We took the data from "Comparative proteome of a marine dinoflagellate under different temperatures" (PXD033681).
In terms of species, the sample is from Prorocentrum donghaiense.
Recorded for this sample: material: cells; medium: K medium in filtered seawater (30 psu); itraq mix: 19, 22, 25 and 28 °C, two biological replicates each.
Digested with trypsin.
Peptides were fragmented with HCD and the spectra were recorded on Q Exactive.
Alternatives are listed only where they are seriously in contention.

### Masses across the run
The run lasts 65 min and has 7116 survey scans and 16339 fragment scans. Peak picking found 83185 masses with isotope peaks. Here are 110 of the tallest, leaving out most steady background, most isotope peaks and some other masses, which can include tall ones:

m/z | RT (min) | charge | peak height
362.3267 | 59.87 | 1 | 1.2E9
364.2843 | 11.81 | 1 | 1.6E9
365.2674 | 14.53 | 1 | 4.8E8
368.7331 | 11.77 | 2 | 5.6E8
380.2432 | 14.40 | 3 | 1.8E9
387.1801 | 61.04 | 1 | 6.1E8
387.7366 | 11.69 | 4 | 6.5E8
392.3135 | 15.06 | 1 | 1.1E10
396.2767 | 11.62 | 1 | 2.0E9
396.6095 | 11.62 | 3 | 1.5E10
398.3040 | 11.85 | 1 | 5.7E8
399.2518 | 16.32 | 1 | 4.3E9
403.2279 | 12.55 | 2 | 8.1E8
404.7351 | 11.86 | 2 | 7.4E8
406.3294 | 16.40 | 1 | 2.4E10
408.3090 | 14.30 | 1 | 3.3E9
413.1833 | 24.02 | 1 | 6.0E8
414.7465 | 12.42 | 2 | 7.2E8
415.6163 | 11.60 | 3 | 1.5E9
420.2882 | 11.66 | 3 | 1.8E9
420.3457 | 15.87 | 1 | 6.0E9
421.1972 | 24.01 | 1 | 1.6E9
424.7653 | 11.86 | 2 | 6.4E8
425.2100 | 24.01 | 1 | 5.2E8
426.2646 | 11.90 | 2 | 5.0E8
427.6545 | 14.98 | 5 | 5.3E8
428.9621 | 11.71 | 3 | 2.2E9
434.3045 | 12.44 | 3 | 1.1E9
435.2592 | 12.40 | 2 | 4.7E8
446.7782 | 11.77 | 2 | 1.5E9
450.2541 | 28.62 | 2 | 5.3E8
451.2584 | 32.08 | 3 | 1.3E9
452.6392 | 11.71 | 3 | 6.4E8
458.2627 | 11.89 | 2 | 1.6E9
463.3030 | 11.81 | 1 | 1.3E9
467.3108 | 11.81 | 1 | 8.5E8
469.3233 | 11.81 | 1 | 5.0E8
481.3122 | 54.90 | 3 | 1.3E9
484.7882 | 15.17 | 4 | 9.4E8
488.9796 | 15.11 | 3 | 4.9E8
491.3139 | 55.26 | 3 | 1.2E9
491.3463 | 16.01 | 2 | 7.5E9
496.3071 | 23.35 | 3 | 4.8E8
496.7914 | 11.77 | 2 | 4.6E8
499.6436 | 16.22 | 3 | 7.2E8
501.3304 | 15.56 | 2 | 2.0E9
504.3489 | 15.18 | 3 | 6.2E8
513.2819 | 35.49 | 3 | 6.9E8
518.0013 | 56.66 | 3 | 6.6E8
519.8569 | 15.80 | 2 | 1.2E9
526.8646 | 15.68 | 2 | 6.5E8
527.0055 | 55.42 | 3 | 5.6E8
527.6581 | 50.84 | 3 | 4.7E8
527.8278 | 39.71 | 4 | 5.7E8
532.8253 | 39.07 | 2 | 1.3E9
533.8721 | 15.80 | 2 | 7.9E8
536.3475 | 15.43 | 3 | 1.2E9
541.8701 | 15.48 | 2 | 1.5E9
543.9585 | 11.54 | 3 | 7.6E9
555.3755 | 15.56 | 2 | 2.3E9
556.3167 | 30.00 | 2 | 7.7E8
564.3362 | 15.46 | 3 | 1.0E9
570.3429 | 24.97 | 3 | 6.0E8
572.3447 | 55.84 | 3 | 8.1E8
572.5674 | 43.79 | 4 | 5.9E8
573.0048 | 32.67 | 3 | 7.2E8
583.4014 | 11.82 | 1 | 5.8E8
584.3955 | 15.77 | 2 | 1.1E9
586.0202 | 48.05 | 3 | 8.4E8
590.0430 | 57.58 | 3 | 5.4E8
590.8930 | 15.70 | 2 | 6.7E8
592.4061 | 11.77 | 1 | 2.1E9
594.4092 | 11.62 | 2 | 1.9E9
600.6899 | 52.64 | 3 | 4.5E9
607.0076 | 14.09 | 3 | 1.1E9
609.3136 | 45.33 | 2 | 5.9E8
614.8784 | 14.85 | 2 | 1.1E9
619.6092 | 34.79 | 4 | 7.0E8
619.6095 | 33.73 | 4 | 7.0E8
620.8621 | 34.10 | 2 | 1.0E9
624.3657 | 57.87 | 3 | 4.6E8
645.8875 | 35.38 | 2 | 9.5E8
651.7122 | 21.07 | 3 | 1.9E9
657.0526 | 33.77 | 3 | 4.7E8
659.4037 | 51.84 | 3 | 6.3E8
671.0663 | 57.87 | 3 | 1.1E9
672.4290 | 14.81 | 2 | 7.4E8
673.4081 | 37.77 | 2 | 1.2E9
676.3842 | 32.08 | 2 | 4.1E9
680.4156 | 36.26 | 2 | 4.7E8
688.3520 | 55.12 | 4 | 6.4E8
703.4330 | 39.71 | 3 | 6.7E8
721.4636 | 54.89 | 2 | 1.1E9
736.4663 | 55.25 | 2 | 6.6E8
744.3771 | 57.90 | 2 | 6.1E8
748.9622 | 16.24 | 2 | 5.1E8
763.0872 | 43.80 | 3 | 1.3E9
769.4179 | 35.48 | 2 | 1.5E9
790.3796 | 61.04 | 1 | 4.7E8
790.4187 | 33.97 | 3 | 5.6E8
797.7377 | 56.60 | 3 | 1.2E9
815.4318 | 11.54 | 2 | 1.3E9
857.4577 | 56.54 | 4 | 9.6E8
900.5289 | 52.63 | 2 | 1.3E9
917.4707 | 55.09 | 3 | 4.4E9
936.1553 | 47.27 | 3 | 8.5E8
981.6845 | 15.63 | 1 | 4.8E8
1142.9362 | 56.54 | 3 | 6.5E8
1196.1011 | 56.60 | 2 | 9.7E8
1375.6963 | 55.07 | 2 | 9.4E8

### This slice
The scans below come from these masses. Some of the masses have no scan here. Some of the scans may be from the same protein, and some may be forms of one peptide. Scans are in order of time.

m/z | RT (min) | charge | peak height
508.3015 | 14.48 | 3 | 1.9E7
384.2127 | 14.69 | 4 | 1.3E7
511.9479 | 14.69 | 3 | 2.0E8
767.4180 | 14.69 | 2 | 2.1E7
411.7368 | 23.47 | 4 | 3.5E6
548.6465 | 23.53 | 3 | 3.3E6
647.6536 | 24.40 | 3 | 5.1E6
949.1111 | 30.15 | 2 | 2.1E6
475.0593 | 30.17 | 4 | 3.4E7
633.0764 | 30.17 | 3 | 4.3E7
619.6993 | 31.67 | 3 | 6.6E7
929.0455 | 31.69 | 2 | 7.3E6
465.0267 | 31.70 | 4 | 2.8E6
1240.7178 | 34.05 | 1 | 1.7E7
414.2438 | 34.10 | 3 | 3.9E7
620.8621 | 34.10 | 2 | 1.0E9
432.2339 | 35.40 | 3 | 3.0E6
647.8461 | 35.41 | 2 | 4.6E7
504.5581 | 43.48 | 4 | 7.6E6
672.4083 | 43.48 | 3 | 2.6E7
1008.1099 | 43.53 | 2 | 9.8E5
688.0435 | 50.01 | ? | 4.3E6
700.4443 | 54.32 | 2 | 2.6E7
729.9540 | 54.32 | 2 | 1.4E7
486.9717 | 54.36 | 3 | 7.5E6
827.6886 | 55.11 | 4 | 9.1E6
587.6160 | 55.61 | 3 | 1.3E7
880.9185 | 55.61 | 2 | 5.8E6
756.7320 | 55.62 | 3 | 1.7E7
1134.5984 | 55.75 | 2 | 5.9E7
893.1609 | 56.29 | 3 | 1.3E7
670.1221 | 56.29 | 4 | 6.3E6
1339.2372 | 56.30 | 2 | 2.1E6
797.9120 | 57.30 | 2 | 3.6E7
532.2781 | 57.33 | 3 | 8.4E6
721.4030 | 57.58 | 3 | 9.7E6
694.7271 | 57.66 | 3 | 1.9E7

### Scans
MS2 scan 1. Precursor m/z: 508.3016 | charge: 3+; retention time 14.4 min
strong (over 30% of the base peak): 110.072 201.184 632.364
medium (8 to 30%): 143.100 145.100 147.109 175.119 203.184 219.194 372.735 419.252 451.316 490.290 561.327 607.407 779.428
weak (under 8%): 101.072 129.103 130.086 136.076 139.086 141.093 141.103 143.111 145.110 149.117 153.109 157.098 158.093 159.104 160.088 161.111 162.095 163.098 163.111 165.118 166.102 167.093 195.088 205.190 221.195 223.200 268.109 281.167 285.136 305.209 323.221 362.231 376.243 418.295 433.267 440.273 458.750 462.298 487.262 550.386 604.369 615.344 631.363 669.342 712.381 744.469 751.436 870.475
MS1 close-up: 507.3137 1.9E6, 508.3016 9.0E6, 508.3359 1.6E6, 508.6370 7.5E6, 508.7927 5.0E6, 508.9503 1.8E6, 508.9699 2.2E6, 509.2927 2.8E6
Possible sequences: {"[iTRAQ8plex]-NAAAFHGVK[iTRAQ8plex]": "99%"}
Source protein: Aspartate/ornithine carbamoyltransferase carbamoyl-P binding domain-containing protein (PCOR1329_LOCUS85036, A0ABN9YE59, Prorocentrum cordatum)
Ions assigned: H immonium 110.072; b4 632.364; y1 451.316; b3 561.327; b2 490.290; y3 607.407; b5 779.428; b1 419.252; y4²⁺ 372.735; cleaved tag 305.209; int. HG 195.088; y2 550.386; a5 751.436; b7²⁺ 487.262; a4 604.369; int. GV-CO 129.103; b6²⁺ 458.750; b4-NH3 615.344; y4 744.469; int. GV 157.098; a2 462.298; int. FH 285.136; int. HG-CO 167.093

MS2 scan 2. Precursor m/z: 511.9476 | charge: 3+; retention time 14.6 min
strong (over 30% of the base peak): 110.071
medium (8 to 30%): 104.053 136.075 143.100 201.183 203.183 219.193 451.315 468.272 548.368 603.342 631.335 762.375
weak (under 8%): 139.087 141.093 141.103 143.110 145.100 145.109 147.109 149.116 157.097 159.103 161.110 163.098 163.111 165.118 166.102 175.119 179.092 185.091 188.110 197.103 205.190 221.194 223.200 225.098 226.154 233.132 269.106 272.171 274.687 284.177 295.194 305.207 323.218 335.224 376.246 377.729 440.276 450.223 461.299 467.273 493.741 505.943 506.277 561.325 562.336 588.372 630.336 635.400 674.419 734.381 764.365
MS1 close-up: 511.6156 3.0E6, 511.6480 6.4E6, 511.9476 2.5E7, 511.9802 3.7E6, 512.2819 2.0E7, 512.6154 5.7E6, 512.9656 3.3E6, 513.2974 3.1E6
Possible sequences: {"[iTRAQ8plex]-YYMHSPK[iTRAQ8plex]": "98%"}
Source protein: Uncharacterized protein (PCOR1329_LOCUS11967, A0ABN9QKM5, Prorocentrum cordatum)
Ions assigned: H immonium 110.071; b2 631.335; b1 468.272; y2 548.368; b3 762.375; y1 451.315; Y immonium 136.075; a2 603.342; M immonium 104.053; int. HS 225.098; y2²⁺ 274.687; a3 734.381; a1 440.276; y3 635.400; int. SP-CO 157.097; b4²⁺ 450.223; b5²⁺ 493.741; y4-H2O²⁺ 377.729; parent-H2O³⁺ iso1 506.277; parent-H2O³⁺ 505.943; int. HS-CO 197.103; int. SP 185.091; int. MH 269.106

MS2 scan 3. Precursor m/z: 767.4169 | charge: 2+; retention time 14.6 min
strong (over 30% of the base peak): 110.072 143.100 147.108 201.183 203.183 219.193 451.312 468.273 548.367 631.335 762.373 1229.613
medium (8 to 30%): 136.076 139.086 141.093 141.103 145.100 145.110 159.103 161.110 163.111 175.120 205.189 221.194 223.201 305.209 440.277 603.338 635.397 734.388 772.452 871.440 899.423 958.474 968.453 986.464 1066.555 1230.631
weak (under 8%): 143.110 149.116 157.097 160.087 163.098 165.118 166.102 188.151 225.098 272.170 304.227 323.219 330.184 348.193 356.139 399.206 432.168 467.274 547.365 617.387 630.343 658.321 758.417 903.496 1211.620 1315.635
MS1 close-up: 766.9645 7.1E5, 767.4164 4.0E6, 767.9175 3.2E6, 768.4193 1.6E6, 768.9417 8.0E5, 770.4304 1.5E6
Same neutral mass as scan 2, in a different charge state and at about the same time. The peaks in common include scan 2's b1, b2, b3, y1, y2 and y3.
Possible sequences: {"[iTRAQ8plex]-YYMHSPK[iTRAQ8plex]": "99%"}
Source protein: Uncharacterized protein (PCOR1329_LOCUS11967, A0ABN9QKM5, Prorocentrum cordatum)
Ions assigned: y2 548.367; b1 468.273; b2 631.335; b3 762.373; H immonium 110.072; y1 451.312; y3 635.397; cleaved tag 305.209; b4 899.423; a1 440.277; b5 986.464; a2 603.338; y4 772.452; a4 871.440; b5-H2O 968.453; y6 1066.555; a3 734.388; Y immonium 136.076; int. HS 225.098; y5 903.496; int. YMH 432.168; y3-H2O 617.387; parent-H2O²⁺ 758.417

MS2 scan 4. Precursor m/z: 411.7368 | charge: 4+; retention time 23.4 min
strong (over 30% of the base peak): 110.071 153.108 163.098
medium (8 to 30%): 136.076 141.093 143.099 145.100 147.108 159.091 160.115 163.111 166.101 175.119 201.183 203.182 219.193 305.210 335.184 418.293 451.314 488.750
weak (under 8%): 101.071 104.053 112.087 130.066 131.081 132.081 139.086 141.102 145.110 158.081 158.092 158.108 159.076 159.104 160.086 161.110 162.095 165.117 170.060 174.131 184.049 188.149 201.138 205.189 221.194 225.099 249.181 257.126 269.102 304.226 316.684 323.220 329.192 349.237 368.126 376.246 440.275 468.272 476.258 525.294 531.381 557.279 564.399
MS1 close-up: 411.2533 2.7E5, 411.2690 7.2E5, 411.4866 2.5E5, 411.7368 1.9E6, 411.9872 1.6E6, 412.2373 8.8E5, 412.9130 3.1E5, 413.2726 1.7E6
Possible sequences: {"[iTRAQ8plex]-LIHSAADRFPGR": "90%"}
Source protein: Starch synthase catalytic domain-containing protein (PCOR1329_LOCUS57041, A0ABN9VEB3, Prorocentrum cordatum)
Ions assigned: H immonium 110.071; b1 418.293; y1 175.119; cleaved tag 305.210; y9²⁺ 488.750; y3 329.192; y5²⁺ 316.684; y10²⁺ 557.279; b2 531.381; b6-H2O²⁺ 440.275; R-NH3 immonium 112.087; y1-NH3 158.092; y4 476.258

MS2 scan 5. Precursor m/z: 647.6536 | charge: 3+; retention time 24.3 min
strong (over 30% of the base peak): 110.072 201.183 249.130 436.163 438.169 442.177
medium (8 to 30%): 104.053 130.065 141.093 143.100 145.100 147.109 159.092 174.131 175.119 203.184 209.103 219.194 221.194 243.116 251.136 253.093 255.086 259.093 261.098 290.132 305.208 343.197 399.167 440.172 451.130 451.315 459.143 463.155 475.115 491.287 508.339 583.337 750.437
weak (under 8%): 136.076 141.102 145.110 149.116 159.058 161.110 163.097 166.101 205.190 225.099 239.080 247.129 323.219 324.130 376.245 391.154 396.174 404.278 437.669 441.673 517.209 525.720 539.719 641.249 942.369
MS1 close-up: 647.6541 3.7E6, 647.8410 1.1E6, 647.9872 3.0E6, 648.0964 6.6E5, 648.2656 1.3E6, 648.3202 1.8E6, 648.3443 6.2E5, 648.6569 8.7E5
Possible sequences: {"MWDHAWNHINQGK[iTRAQ8plex]": "80%"}
Source protein: Uncharacterized protein (PCOR1329_LOCUS11393, A0ABN9QIN9, Prorocentrum cordatum), if the peptide is right
Ions assigned: H immonium 110.072; y1 451.315; a2 290.132; y2 508.339; M immonium 104.053; W immonium 159.092; y4 750.437; int. DHA 324.130; b8²⁺ 539.719; b5 641.249

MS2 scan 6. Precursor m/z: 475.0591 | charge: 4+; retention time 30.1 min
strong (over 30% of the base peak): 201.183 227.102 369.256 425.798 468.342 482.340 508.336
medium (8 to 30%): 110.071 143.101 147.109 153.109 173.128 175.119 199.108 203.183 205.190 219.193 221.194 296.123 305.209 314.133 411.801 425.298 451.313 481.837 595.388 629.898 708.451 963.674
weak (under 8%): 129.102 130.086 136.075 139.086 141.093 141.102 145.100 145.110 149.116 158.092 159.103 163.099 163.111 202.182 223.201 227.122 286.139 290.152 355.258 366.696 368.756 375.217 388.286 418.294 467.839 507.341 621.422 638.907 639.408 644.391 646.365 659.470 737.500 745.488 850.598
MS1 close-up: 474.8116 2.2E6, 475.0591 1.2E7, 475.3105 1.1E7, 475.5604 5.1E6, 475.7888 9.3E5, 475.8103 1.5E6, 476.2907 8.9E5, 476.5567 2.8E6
Possible sequences: {"[iTRAQ8plex]-K[iTRAQ8plex]LIPESIGK[iTRAQ8plex]": "99%"}
Source protein: RNase H type-1 domain-containing protein (PCOR1329_LOCUS73574, A0ABN9X5D8, Prorocentrum cordatum)
Ions assigned: b2²⁺ 425.798; y2 508.336; b3²⁺ 482.340; b1²⁺ 369.256; int. PE 227.102; int. PES 314.133; int. PES-H2O 296.123; y1 451.313; int. PE-CO 199.108; b5²⁺ 595.388; b6-H2O²⁺ 629.898; y4 708.451; b3 963.674; cleaved tag 305.209; b1 737.500; y3 621.422; b6²⁺ iso1 639.408; b6²⁺ 638.907; b2 850.598

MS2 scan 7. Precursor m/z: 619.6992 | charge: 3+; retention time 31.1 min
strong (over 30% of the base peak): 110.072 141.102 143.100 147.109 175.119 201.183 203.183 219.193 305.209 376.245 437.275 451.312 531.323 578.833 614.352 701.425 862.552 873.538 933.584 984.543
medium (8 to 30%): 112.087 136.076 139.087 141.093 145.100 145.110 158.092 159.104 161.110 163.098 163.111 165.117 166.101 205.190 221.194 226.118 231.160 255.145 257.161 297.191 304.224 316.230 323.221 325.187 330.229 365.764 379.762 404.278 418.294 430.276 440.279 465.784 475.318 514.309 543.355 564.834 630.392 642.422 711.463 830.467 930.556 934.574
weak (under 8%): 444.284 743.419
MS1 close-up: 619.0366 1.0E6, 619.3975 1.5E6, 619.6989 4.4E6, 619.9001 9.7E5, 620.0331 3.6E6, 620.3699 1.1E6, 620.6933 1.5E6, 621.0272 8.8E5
Possible sequences: {"[iTRAQ8plex]-RVVVDGPEAVTGVVR": "99%"}
Source protein: Large ribosomal subunit protein eL14 domain-containing protein (PCOR1329_LOCUS17984, A0ABN9R989, Prorocentrum cordatum)
Ions assigned: b5²⁺ 437.275; y1 175.119; y7 701.425; y5 531.323; y10 984.543; b9²⁺ 614.352; b8²⁺ 578.833; cleaved tag 305.209; b5 873.538; y6 630.392; b6 930.556; b6²⁺ 465.784; y8 830.467; b4²⁺ 379.762; b7²⁺ 514.309; b1²⁺ 231.160; b2-NH3 543.355; y2-NH3 257.161; y4 430.276; b3-NH3 642.422; b3²⁺ 330.229; y1-NH3 158.092; R-NH3 immonium 112.087

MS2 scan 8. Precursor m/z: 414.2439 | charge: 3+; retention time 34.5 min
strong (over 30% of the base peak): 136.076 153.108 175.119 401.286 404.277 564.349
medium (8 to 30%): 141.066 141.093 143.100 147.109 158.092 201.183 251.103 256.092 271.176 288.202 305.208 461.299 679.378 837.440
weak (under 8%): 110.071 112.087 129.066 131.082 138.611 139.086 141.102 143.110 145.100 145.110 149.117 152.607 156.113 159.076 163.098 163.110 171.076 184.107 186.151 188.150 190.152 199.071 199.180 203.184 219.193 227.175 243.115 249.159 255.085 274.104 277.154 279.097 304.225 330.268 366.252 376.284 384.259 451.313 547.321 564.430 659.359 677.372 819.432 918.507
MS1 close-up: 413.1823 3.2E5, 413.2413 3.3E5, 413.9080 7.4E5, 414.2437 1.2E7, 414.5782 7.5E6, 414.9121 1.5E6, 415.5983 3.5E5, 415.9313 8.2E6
Possible sequences: {"[iTRAQ8plex]-VGTDYLLR": "99%"}
Source protein: PDZ domain-containing protein (PCOR1329_LOCUS5918, A0ABN9Q0F4, Prorocentrum cordatum)
Ions assigned: Y immonium 136.076; y1 175.119; y4 564.349; y3 401.286; b1 404.277; y2 288.202; y5 679.378; y2-NH3 271.176; b2 461.299; int. GTD-H2O 256.092; int. GT-H2O 141.066; y1-NH3 158.092; int. DY-CO 251.103; y7 837.440; int. GT-CO 131.082; a1 376.284; int. DY 279.097; y7-H2O 819.432; y3-NH3 384.259; int. YL 277.154; int. LL-CO 199.180; R-NH3 immonium 112.087; int. YL-CO 249.159; b4 677.372; int. LL 227.175; int. GT 159.076; y4-NH3 547.321; int. GTD 274.104; b4-H2O 659.359

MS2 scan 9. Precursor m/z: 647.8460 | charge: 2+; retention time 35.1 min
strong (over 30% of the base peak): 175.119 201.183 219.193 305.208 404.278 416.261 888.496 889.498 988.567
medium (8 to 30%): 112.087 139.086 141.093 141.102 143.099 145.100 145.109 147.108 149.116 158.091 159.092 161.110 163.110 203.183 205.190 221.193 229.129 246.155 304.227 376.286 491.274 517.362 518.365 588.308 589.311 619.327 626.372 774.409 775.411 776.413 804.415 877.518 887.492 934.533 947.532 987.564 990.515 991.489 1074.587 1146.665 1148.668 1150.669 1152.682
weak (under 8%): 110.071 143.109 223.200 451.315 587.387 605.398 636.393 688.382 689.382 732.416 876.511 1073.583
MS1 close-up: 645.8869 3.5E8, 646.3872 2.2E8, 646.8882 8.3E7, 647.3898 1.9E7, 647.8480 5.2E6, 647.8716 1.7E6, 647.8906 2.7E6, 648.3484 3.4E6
Possible sequences: {"[iTRAQ8plex]-ADQLMWAR": "90%"}
Source protein: glycine--tRNA ligase (PCOR1329_LOCUS76937, A0ABN9XI67, Prorocentrum cordatum)
Ions assigned: y1 175.119; y2-NH3 229.129; y1-NH3 158.091; y6 804.415; R-NH3 immonium 112.087; W immonium 159.092; b3 619.327; y2 246.155; b2 491.274; b4 732.416

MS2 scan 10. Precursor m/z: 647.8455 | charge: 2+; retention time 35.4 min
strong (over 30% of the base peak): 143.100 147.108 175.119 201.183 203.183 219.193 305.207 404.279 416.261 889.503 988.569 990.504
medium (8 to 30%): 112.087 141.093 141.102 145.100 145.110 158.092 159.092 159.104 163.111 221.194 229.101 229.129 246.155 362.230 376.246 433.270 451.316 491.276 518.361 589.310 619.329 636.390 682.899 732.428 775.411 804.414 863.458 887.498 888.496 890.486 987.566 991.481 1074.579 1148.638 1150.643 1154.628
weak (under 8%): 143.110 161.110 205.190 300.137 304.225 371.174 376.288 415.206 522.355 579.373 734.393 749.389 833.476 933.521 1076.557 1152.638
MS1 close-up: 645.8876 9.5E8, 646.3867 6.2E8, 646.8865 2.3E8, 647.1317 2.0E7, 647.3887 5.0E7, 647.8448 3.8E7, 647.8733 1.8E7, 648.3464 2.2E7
The same precursor as scan 9 and at about the same time. The peaks in common include scan 9's b2, b3, b4, y1, y2 and y6.
Possible sequences: {"[iTRAQ8plex]-ADQLMWAR": "99%"}
Source protein: glycine--tRNA ligase (PCOR1329_LOCUS76937, A0ABN9XI67, Prorocentrum cordatum)
Ions assigned: y1 175.119; y6 804.414; W immonium 159.092; y1-NH3 158.092; y2-NH3 229.129; b2 491.276; b3 619.329; R-NH3 immonium 112.087; b5 863.458; y2 246.155; b1 376.246; b4 732.428; y3-NH3 415.206

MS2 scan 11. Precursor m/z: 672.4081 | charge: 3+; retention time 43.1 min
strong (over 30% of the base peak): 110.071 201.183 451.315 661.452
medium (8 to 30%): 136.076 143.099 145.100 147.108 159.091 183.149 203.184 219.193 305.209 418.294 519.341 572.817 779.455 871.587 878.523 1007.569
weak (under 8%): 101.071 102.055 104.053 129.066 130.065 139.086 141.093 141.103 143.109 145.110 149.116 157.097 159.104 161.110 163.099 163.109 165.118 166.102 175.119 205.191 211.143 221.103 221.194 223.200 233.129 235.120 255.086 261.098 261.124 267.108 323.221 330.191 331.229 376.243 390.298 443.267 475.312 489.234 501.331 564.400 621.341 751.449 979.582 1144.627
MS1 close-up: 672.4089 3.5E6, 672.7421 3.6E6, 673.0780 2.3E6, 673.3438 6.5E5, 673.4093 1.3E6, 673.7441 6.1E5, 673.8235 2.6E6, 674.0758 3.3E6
Possible sequences: {"[iTRAQ8plex]-ITPYVEHPIPIK[iTRAQ8plex]": "99%"}
Source protein: Uncharacterized protein (PCOR1329_LOCUS50945, A0ABN9URB3, Prorocentrum cordatum)
Ions assigned: H immonium 110.071; y3 661.452; y1 451.315; int. PI-CO 183.149; b6 1007.569; b1 418.294; b2 519.341; cleaved tag 305.209; Y immonium 136.076; b4 779.455; y5 871.587; b5 878.523; b7²⁺ 572.817; y2 564.400; int. PI 211.143; b2-H2O 501.331; y3²⁺ 331.229; int. PY-CO 233.129; int. EH 267.108; b7 1144.627; E immonium 102.055; int. PY 261.124; a1 390.298; b8²⁺ 621.341; int. PYVE 489.234

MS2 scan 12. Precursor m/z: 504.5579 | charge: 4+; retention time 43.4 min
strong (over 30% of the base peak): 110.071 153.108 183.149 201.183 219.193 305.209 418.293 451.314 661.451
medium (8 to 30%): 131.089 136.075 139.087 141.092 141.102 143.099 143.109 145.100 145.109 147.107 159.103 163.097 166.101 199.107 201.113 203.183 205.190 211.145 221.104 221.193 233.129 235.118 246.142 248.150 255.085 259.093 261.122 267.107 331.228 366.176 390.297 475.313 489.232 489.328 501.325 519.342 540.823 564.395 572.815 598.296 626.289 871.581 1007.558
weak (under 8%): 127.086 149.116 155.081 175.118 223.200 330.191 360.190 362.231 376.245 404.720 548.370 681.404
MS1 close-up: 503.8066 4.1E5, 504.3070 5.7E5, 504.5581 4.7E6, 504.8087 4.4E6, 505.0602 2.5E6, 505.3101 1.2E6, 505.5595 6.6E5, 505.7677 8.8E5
Same neutral mass as scan 11, in a different charge state and at about the same time. Recurring here: that scan's b2, b6, b7²⁺, y1, y2, y3, y3²⁺ and y5.
Possible sequences: {"[iTRAQ8plex]-ITPYVEHPIPIK[iTRAQ8plex]": "99%"}
Source protein: Uncharacterized protein (PCOR1329_LOCUS50945, A0ABN9URB3, Prorocentrum cordatum)
Ions assigned: y1 451.314; b1 418.293; H immonium 110.071; y3 661.451; cleaved tag 305.209; Y immonium 136.075; int. PYVEH 626.289; b2 519.342; y5 871.581; b2-H2O 501.325; y3²⁺ 331.228; a1 390.297; int. VEH 366.176; b7²⁺ 572.815; y2 564.395; b6 1007.558; int. PYVE 489.232; int. PYV 360.190

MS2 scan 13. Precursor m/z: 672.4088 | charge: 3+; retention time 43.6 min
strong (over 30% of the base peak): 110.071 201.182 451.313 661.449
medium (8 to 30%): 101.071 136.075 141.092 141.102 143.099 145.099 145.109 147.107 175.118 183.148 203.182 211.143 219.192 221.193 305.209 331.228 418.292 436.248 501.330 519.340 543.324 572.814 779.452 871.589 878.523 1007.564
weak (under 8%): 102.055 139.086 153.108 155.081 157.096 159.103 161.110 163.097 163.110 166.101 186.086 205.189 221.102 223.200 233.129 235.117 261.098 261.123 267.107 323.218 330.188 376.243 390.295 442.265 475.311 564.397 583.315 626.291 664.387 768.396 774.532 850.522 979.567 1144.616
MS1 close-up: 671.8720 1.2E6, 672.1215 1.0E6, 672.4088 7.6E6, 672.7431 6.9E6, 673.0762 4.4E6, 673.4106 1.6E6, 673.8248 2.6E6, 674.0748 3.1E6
The same neutral mass as scan 12, in a different charge state and at about the same time. Recurring here: that scan's b2, b6, b7²⁺, y1, y2, y3, y3²⁺ and y5.
Possible sequences: {"[iTRAQ8plex]-ITPYVEHPIPIK[iTRAQ8plex]": "99%"}
Source protein: Uncharacterized protein (PCOR1329_LOCUS50945, A0ABN9URB3, Prorocentrum cordatum)
Ions assigned: H immonium 110.071; y3 661.449; y1 451.313; int. PI-CO 183.148; b6 1007.564; b1 418.292; b2 519.340; cleaved tag 305.209; Y immonium 136.075; b4 779.452; b7²⁺ 572.814; y5 871.589; y3²⁺ 331.228; b2-H2O 501.330; b5 878.523; int. PI 211.143; int. HP 235.117; int. EH 267.107; int. PY-CO 233.129; E immonium 102.055; b7 1144.616; y2 564.397; a1 390.295; int. PY 261.123; y4 774.532; a5 850.522; a6 979.567; int. PYVEH 626.291

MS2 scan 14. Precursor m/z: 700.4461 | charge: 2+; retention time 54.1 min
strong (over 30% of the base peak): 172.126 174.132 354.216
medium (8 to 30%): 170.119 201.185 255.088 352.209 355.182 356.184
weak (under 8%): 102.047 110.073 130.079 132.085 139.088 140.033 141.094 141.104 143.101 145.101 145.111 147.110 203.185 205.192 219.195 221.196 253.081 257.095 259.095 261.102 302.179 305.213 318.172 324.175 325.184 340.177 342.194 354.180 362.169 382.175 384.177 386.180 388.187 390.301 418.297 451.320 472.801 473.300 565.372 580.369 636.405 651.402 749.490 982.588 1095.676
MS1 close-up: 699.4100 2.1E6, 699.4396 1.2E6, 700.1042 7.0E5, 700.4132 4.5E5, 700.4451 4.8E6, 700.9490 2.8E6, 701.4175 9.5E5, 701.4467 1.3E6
Possible sequences: {"[iTRAQ8plex]-LFALAEK[iTRAQ8plex]": "45%", "[iTRAQ8plex]-LFAIAEK[iTRAQ8plex]": "45%"}
Source protein: SET domain-containing protein (PCOR1329_LOCUS47720, A0ABN9UFL4, Prorocentrum cordatum)
Ions assigned, assuming the first: b1 418.297; y1 451.320; b3 636.405; cleaved tag 305.213; b2 565.372; b4 749.490; y3 651.402; y6 982.588; a1 390.301; y2 580.369

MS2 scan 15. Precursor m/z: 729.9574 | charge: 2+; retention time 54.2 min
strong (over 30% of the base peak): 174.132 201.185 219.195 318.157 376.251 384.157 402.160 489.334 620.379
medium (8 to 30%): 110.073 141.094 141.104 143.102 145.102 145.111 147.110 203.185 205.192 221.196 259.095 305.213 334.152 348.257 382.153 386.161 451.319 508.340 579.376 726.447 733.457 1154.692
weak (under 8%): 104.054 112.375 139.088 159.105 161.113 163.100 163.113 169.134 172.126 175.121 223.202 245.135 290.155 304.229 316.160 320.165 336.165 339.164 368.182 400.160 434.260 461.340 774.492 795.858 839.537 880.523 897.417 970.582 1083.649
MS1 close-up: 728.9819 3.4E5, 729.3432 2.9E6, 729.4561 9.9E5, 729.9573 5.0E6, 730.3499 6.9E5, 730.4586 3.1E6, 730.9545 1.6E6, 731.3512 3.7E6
Possible sequences: {"[iTRAQ8plex]-AIMLFAGK[iTRAQ8plex]": "90%"}
Source protein: Cytochrome b5 heme-binding domain-containing protein (PCOR1329_LOCUS24644, A0ABN9S3P8, Prorocentrum cordatum)
Ions assigned: b1 376.251; b2 489.334; b3 620.379; b4 733.457; y1 451.319; cleaved tag 305.213; y2 508.340; y3 579.376; y4 726.447; a1 348.257; b5 880.523; y7 1083.649; y6 970.582; M immonium 104.054; a2 461.340; y5 839.537

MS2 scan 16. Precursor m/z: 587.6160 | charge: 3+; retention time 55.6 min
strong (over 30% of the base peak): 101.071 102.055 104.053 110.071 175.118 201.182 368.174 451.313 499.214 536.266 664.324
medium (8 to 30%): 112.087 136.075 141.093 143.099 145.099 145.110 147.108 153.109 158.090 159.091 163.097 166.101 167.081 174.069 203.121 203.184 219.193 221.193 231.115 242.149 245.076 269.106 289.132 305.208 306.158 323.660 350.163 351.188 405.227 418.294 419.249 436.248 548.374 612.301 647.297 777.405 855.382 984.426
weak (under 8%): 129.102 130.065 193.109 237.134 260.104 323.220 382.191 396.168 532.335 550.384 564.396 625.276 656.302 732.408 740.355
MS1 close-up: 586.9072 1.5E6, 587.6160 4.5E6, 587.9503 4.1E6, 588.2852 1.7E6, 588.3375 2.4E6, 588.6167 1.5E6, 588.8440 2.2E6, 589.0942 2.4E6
Possible sequences: {"MVHMLQDELQMVMR": "99%"}
Source protein: Uncharacterized protein (PCOR1329_LOCUS34230, A0ABN9T029, Prorocentrum cordatum)
Ions assigned: H immonium 110.071; b3 368.174; y1 175.118; y4 536.266; y5 664.324; M immonium 104.053; Q immonium 101.071; E immonium 102.055; b4 499.214; y3 405.227; y2-NH3 289.132; y5-NH3 647.297; int. HM 269.106; y2 306.158; y6 777.405; b5 612.301; b7 855.382; int. LQ 242.149; y1-NH3 158.090; b8 984.426; b2 231.115; b3-H2O 350.163; int. DE 245.076; R-NH3 immonium 112.087; b6 740.355; int. QM 260.104; int. VH 237.134; int. HML 382.191

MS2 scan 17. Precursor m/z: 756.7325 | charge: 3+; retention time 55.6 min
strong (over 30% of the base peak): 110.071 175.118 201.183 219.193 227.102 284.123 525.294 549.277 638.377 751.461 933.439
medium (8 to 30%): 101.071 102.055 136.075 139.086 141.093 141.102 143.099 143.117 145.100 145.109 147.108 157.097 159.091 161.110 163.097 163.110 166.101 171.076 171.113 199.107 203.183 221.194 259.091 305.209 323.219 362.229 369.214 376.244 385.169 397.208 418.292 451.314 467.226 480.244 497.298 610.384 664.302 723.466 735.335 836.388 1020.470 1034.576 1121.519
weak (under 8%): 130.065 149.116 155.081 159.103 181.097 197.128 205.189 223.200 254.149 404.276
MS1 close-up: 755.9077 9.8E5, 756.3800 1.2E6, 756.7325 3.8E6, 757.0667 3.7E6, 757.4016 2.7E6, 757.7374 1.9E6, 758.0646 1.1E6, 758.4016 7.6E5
Possible sequences: {"[iTRAQ8plex]-GYLLPEGLTSPTADSTWR": "99%"}
Source protein: Uncharacterized protein (PCOR1329_LOCUS46890, A0ABN9UBM1, Prorocentrum cordatum)
Ions assigned: b4 751.461; b3 638.377; b2 525.294; y8 933.439; int. PEG 284.123; y1 175.118; y4 549.277; int. PE 227.102; int. PT 199.107; Y immonium 136.075; y9 1020.470; b1 362.229; W immonium 159.091; y10 1121.519; a2 497.298; y7 836.388; cleaved tag 305.209; b7 1034.576; y6 735.335; a3 610.384; int. GL 171.113; y5 664.302; a4 723.466; E immonium 102.055; int. LPEG 397.208; y8²⁺ 467.226; int. PTAD 385.169; int. GL-CO 143.117; int. PT-H2O 181.097

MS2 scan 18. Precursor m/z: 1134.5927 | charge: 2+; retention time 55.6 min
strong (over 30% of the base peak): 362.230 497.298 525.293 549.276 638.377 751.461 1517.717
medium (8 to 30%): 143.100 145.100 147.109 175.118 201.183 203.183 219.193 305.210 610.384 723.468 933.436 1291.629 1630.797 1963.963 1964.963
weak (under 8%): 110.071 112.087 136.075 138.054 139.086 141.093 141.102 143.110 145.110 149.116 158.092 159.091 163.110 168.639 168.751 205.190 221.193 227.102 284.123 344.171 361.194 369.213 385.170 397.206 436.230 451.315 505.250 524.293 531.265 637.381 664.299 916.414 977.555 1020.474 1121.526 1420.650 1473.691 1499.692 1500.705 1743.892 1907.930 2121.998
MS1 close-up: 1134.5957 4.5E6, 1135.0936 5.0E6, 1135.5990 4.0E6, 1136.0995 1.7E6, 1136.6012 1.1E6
Same neutral mass as scan 17, in a different charge state and at about the same time. Shared peaks include that scan's b3, b4, y1, y4, y5, y8, y9 and y10.
Possible sequences: {"[iTRAQ8plex]-GYLLPEGLTSPTADSTWR": "99%"}
Source protein: Uncharacterized protein (PCOR1329_LOCUS46890, A0ABN9UBM1, Prorocentrum cordatum)
Ions assigned: b3 638.377; b2 525.293; y14 1517.717; y4 549.276; b4 751.461; b1 362.230; a2 497.298; a3 610.384; y1 175.118; a4 723.468; y12 1291.629; y15 1630.797; y8 933.436; cleaved tag 305.210; y14-NH3 1500.705; y16 1743.892; y10 1121.526; y2 361.194; int. PTAD 385.170; y2-NH3 344.171; W immonium 159.091; Y immonium 136.075; y9 1020.474; y14-H2O 1499.692; int. PEG 284.123; int. LPEG 397.206; y1-NH3 158.092; y5 664.299; int. PE 227.102; R-NH3 immonium 112.087; y13 1420.650; y4-H2O 531.265; y8-NH3 916.414; b6 977.555

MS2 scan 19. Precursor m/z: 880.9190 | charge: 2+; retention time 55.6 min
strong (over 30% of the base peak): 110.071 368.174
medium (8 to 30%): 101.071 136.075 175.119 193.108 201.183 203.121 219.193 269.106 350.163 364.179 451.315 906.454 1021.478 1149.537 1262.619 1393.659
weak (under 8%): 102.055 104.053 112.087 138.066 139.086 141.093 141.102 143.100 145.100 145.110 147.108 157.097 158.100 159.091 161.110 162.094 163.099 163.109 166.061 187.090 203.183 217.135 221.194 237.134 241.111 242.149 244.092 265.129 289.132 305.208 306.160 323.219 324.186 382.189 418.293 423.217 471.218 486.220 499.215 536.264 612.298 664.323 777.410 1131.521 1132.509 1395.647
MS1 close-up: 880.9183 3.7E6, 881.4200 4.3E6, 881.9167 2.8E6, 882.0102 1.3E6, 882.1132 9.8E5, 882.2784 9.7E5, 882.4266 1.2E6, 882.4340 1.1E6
Same neutral mass as scan 16, in a different charge state and at about the same time. The peaks in common include scan 16's b3, b4, b5, y1, y2, y4, y5 and y6.
Possible sequences: {"MVHMLQDELQMVMR": "99%"}
Source protein: Uncharacterized protein (PCOR1329_LOCUS34230, A0ABN9T029, Prorocentrum cordatum)
Ions assigned: H immonium 110.071; b3 368.174; y1 175.119; int. HM 269.106; y10 1262.619; y11 1393.659; b3-H2O 350.163; y9 1149.537; y7 906.454; y8 1021.478; a2 203.121; Q immonium 101.071; M immonium 104.053; int. HM-CO 241.111; b4 499.215; y6 777.410; int. VH 237.134; int. LQ 242.149; y9-NH3 1132.509; R-NH3 immonium 112.087; y5 664.323; y2-NH3 289.132; y2 306.160; y9-H2O 1131.521; y4 536.264; int. LQDE 486.220; int. HML 382.189; a4 471.218; int. QD 244.092; E immonium 102.055; b5 612.298

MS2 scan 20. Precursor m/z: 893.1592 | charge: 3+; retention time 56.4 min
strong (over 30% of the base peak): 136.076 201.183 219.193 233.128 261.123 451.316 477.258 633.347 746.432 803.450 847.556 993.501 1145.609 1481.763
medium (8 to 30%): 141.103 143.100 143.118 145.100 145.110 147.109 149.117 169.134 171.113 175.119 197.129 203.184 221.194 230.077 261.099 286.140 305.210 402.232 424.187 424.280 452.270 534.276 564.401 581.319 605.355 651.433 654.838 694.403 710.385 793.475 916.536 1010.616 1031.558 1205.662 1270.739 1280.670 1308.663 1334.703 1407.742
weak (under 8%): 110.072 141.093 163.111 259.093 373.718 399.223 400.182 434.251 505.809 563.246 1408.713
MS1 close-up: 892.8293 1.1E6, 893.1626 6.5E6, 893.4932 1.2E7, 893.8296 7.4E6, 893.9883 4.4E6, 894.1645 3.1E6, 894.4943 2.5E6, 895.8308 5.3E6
Possible sequences: {"[iTRAQ8plex]-GDGVIGIDNYVPYYPVSLK[iTRAQ8plex]": "99%"}
Source protein: NAD-dependent epimerase/dehydratase domain-containing protein (PCOR1329_LOCUS20846, A0ABN9RHW3, Prorocentrum cordatum)
Ions assigned: Y immonium 136.076; int. PY 261.123; y5 847.556; b4 633.347; int. PY-CO 233.128; y1 451.316; b6 803.450; b5 746.432; b9 1145.609; b2 477.258; y3 651.433; y8 1270.739; cleaved tag 305.210; b8 1031.558; a4 605.355; int. PYY 424.187; b10 1308.663; y2 564.401; b7 916.536; int. VP-CO 169.134; y5²⁺ 424.280; b3 534.276; int. DN 230.077; int. VP 197.129; y6 1010.616; b11 1407.742; int. GID 286.140; int. IG 171.113; a10 1280.670; int. IG-CO 143.118; int. IGID 399.223; int. GIDN 400.182; y6²⁺ 505.809

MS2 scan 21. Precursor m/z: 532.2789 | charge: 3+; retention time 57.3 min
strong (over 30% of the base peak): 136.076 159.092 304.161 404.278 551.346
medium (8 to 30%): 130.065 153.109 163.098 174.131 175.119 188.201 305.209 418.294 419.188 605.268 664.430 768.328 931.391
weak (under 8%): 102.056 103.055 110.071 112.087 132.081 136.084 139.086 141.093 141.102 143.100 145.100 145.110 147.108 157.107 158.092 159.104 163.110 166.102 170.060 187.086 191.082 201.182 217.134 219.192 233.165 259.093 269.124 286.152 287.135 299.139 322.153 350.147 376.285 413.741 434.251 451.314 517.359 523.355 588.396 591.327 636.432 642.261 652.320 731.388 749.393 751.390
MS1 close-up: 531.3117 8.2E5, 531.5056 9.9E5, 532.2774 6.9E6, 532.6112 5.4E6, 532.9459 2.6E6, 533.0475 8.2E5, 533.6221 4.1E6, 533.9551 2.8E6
Possible sequences: {"[iTRAQ8plex]-VFLYYWDER": "99%"}
Source protein: Uncharacterized protein (PCOR1329_LOCUS6614, A0ABN9Q366, Prorocentrum cordatum)
Ions assigned: Y immonium 136.076; b1 404.278; y2 304.161; b2 551.346; W immonium 159.092; y1 175.119; y5 768.328; cleaved tag 305.209; y4 605.268; b3 664.430; y6 931.391; y3 419.188; a2 523.355; a1 376.285; y1-NH3 158.092; a3 636.432; y2-NH3 287.135; int. YW-CO 322.153; E immonium 102.056; int. YW 350.147; y1-H2O 157.107; y2-H2O 286.152; R-NH3 immonium 112.087

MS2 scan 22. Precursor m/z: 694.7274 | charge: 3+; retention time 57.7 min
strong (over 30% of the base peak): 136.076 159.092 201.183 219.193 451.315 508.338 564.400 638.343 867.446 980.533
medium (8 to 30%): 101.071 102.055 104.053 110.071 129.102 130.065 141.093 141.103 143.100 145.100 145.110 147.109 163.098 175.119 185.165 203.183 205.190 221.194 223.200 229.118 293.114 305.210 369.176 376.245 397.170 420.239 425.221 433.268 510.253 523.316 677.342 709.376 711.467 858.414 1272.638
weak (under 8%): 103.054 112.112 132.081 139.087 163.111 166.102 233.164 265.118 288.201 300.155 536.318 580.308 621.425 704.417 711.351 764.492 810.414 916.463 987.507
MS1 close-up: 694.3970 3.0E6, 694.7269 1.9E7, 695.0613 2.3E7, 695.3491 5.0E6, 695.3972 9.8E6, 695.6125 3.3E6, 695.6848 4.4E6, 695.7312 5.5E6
Possible sequences: {"[iTRAQ8plex]-AFN[Deamidated]ATGIYEVFLK[iTRAQ8plex]": "99%"}
Source protein: Uncharacterized protein (PCOR1329_LOCUS11393, A0ABN9QIN9, Prorocentrum cordatum)
Ions assigned: Y immonium 136.076; y1 451.315; b6 867.446; b7 980.533; b3 638.343; y2 564.400; b1 376.245; y3 711.467; cleaved tag 305.210; E immonium 102.055; b4 709.376; b2 523.316; b9 1272.638

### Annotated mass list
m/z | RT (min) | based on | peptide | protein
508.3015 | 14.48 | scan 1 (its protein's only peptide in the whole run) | [iTRAQ8plex]-NAAAFHGVK[iTRAQ8plex] | Aspartate/ornithine carbamoyltransferase carbamoyl-P binding domain-containing protein (A0ABN9YE59) (rests on one peptide)
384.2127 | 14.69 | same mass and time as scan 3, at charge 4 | [iTRAQ8plex]-YYMHSPK[iTRAQ8plex] | Uncharacterized protein (A0ABN9QKM5)
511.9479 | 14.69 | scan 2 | [iTRAQ8plex]-YYMHSPK[iTRAQ8plex] | Uncharacterized protein (A0ABN9QKM5)
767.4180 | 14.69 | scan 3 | [iTRAQ8plex]-YYMHSPK[iTRAQ8plex] | Uncharacterized protein (A0ABN9QKM5)
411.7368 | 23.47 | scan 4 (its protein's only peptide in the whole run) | [iTRAQ8plex]-LIHSAADRFPGR | Starch synthase catalytic domain-containing protein (A0ABN9VEB3) (rests on one peptide)
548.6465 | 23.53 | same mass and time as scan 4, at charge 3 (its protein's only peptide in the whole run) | [iTRAQ8plex]-LIHSAADRFPGR | Starch synthase catalytic domain-containing protein (A0ABN9VEB3) (rests on one peptide)
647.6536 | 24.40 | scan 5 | MWDHAWNHINQGK[iTRAQ8plex] (uncertain) | Uncharacterized protein (A0ABN9QIN9), if the peptide is right
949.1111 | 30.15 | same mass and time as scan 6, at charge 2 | [iTRAQ8plex]-K[iTRAQ8plex]LIPESIGK[iTRAQ8plex] | RNase H type-1 domain-containing protein (A0ABN9X5D8)
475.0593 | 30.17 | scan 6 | [iTRAQ8plex]-K[iTRAQ8plex]LIPESIGK[iTRAQ8plex] | RNase H type-1 domain-containing protein (A0ABN9X5D8)
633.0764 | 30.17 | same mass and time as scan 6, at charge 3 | [iTRAQ8plex]-K[iTRAQ8plex]LIPESIGK[iTRAQ8plex] | RNase H type-1 domain-containing protein (A0ABN9X5D8)
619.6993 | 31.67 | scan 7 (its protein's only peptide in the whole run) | [iTRAQ8plex]-RVVVDGPEAVTGVVR | Large ribosomal subunit protein eL14 domain-containing protein (A0ABN9R989) (rests on one peptide)
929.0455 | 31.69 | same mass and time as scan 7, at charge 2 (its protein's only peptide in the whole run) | [iTRAQ8plex]-RVVVDGPEAVTGVVR | Large ribosomal subunit protein eL14 domain-containing protein (A0ABN9R989) (rests on one peptide)
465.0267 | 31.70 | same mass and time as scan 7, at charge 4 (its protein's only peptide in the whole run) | [iTRAQ8plex]-RVVVDGPEAVTGVVR | Large ribosomal subunit protein eL14 domain-containing protein (A0ABN9R989) (rests on one peptide)
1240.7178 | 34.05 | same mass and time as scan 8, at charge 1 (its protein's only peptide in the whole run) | [iTRAQ8plex]-VGTDYLLR | PDZ domain-containing protein (A0ABN9Q0F4) (rests on one peptide)
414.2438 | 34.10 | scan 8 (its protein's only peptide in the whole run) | [iTRAQ8plex]-VGTDYLLR | PDZ domain-containing protein (A0ABN9Q0F4) (rests on one peptide)
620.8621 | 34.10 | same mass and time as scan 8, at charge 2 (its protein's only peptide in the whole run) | [iTRAQ8plex]-VGTDYLLR | PDZ domain-containing protein (A0ABN9Q0F4) (rests on one peptide)
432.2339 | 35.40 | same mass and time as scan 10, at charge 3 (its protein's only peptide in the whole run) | [iTRAQ8plex]-ADQLMWAR | glycine--tRNA ligase (A0ABN9XI67) (rests on one peptide)
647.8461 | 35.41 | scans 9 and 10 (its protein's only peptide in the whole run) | [iTRAQ8plex]-ADQLMWAR | glycine--tRNA ligase (A0ABN9XI67) (rests on one peptide)
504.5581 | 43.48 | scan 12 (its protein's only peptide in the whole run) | [iTRAQ8plex]-ITPYVEHPIPIK[iTRAQ8plex] | Uncharacterized protein (A0ABN9URB3) (rests on one peptide)
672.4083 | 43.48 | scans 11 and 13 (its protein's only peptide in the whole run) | [iTRAQ8plex]-ITPYVEHPIPIK[iTRAQ8plex] | Uncharacterized protein (A0ABN9URB3) (rests on one peptide)
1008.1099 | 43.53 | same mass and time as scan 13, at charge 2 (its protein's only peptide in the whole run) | [iTRAQ8plex]-ITPYVEHPIPIK[iTRAQ8plex] | Uncharacterized protein (A0ABN9URB3) (rests on one peptide)
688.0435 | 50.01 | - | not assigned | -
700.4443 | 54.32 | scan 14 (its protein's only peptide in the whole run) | [iTRAQ8plex]-LFALAEK[iTRAQ8plex] (I or L uncertain) | SET domain-containing protein (A0ABN9UFL4) (rests on one peptide)
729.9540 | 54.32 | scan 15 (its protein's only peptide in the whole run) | [iTRAQ8plex]-AIMLFAGK[iTRAQ8plex] | Cytochrome b5 heme-binding domain-containing protein (A0ABN9S3P8) (rests on one peptide)
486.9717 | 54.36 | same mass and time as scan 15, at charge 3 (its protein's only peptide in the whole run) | [iTRAQ8plex]-AIMLFAGK[iTRAQ8plex] | Cytochrome b5 heme-binding domain-containing protein (A0ABN9S3P8) (rests on one peptide)
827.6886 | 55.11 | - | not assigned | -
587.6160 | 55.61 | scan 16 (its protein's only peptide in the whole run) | MVHMLQDELQMVMR | Uncharacterized protein (A0ABN9T029) (rests on one peptide)
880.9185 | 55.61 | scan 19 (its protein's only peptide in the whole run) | MVHMLQDELQMVMR | Uncharacterized protein (A0ABN9T029) (rests on one peptide)
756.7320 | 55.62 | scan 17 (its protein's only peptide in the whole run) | [iTRAQ8plex]-GYLLPEGLTSPTADSTWR | Uncharacterized protein (A0ABN9UBM1) (rests on one peptide)
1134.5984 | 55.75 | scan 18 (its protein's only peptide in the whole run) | [iTRAQ8plex]-GYLLPEGLTSPTADSTWR | Uncharacterized protein (A0ABN9UBM1) (rests on one peptide)
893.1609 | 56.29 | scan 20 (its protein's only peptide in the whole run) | [iTRAQ8plex]-GDGVIGIDNYVPYYPVSLK[iTRAQ8plex] | NAD-dependent epimerase/dehydratase domain-containing protein (A0ABN9RHW3) (rests on one peptide)
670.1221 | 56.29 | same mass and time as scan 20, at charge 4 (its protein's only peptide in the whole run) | [iTRAQ8plex]-GDGVIGIDNYVPYYPVSLK[iTRAQ8plex] | NAD-dependent epimerase/dehydratase domain-containing protein (A0ABN9RHW3) (rests on one peptide)
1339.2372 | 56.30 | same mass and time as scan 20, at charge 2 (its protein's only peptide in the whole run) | [iTRAQ8plex]-GDGVIGIDNYVPYYPVSLK[iTRAQ8plex] | NAD-dependent epimerase/dehydratase domain-containing protein (A0ABN9RHW3) (rests on one peptide)
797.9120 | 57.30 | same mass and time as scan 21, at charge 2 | [iTRAQ8plex]-VFLYYWDER | Uncharacterized protein (A0ABN9Q366)
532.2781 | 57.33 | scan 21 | [iTRAQ8plex]-VFLYYWDER | Uncharacterized protein (A0ABN9Q366)
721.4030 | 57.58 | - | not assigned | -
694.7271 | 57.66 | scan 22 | [iTRAQ8plex]-AFN[Deamidated]ATGIYEVFLK[iTRAQ8plex] | Uncharacterized protein (A0ABN9QIN9)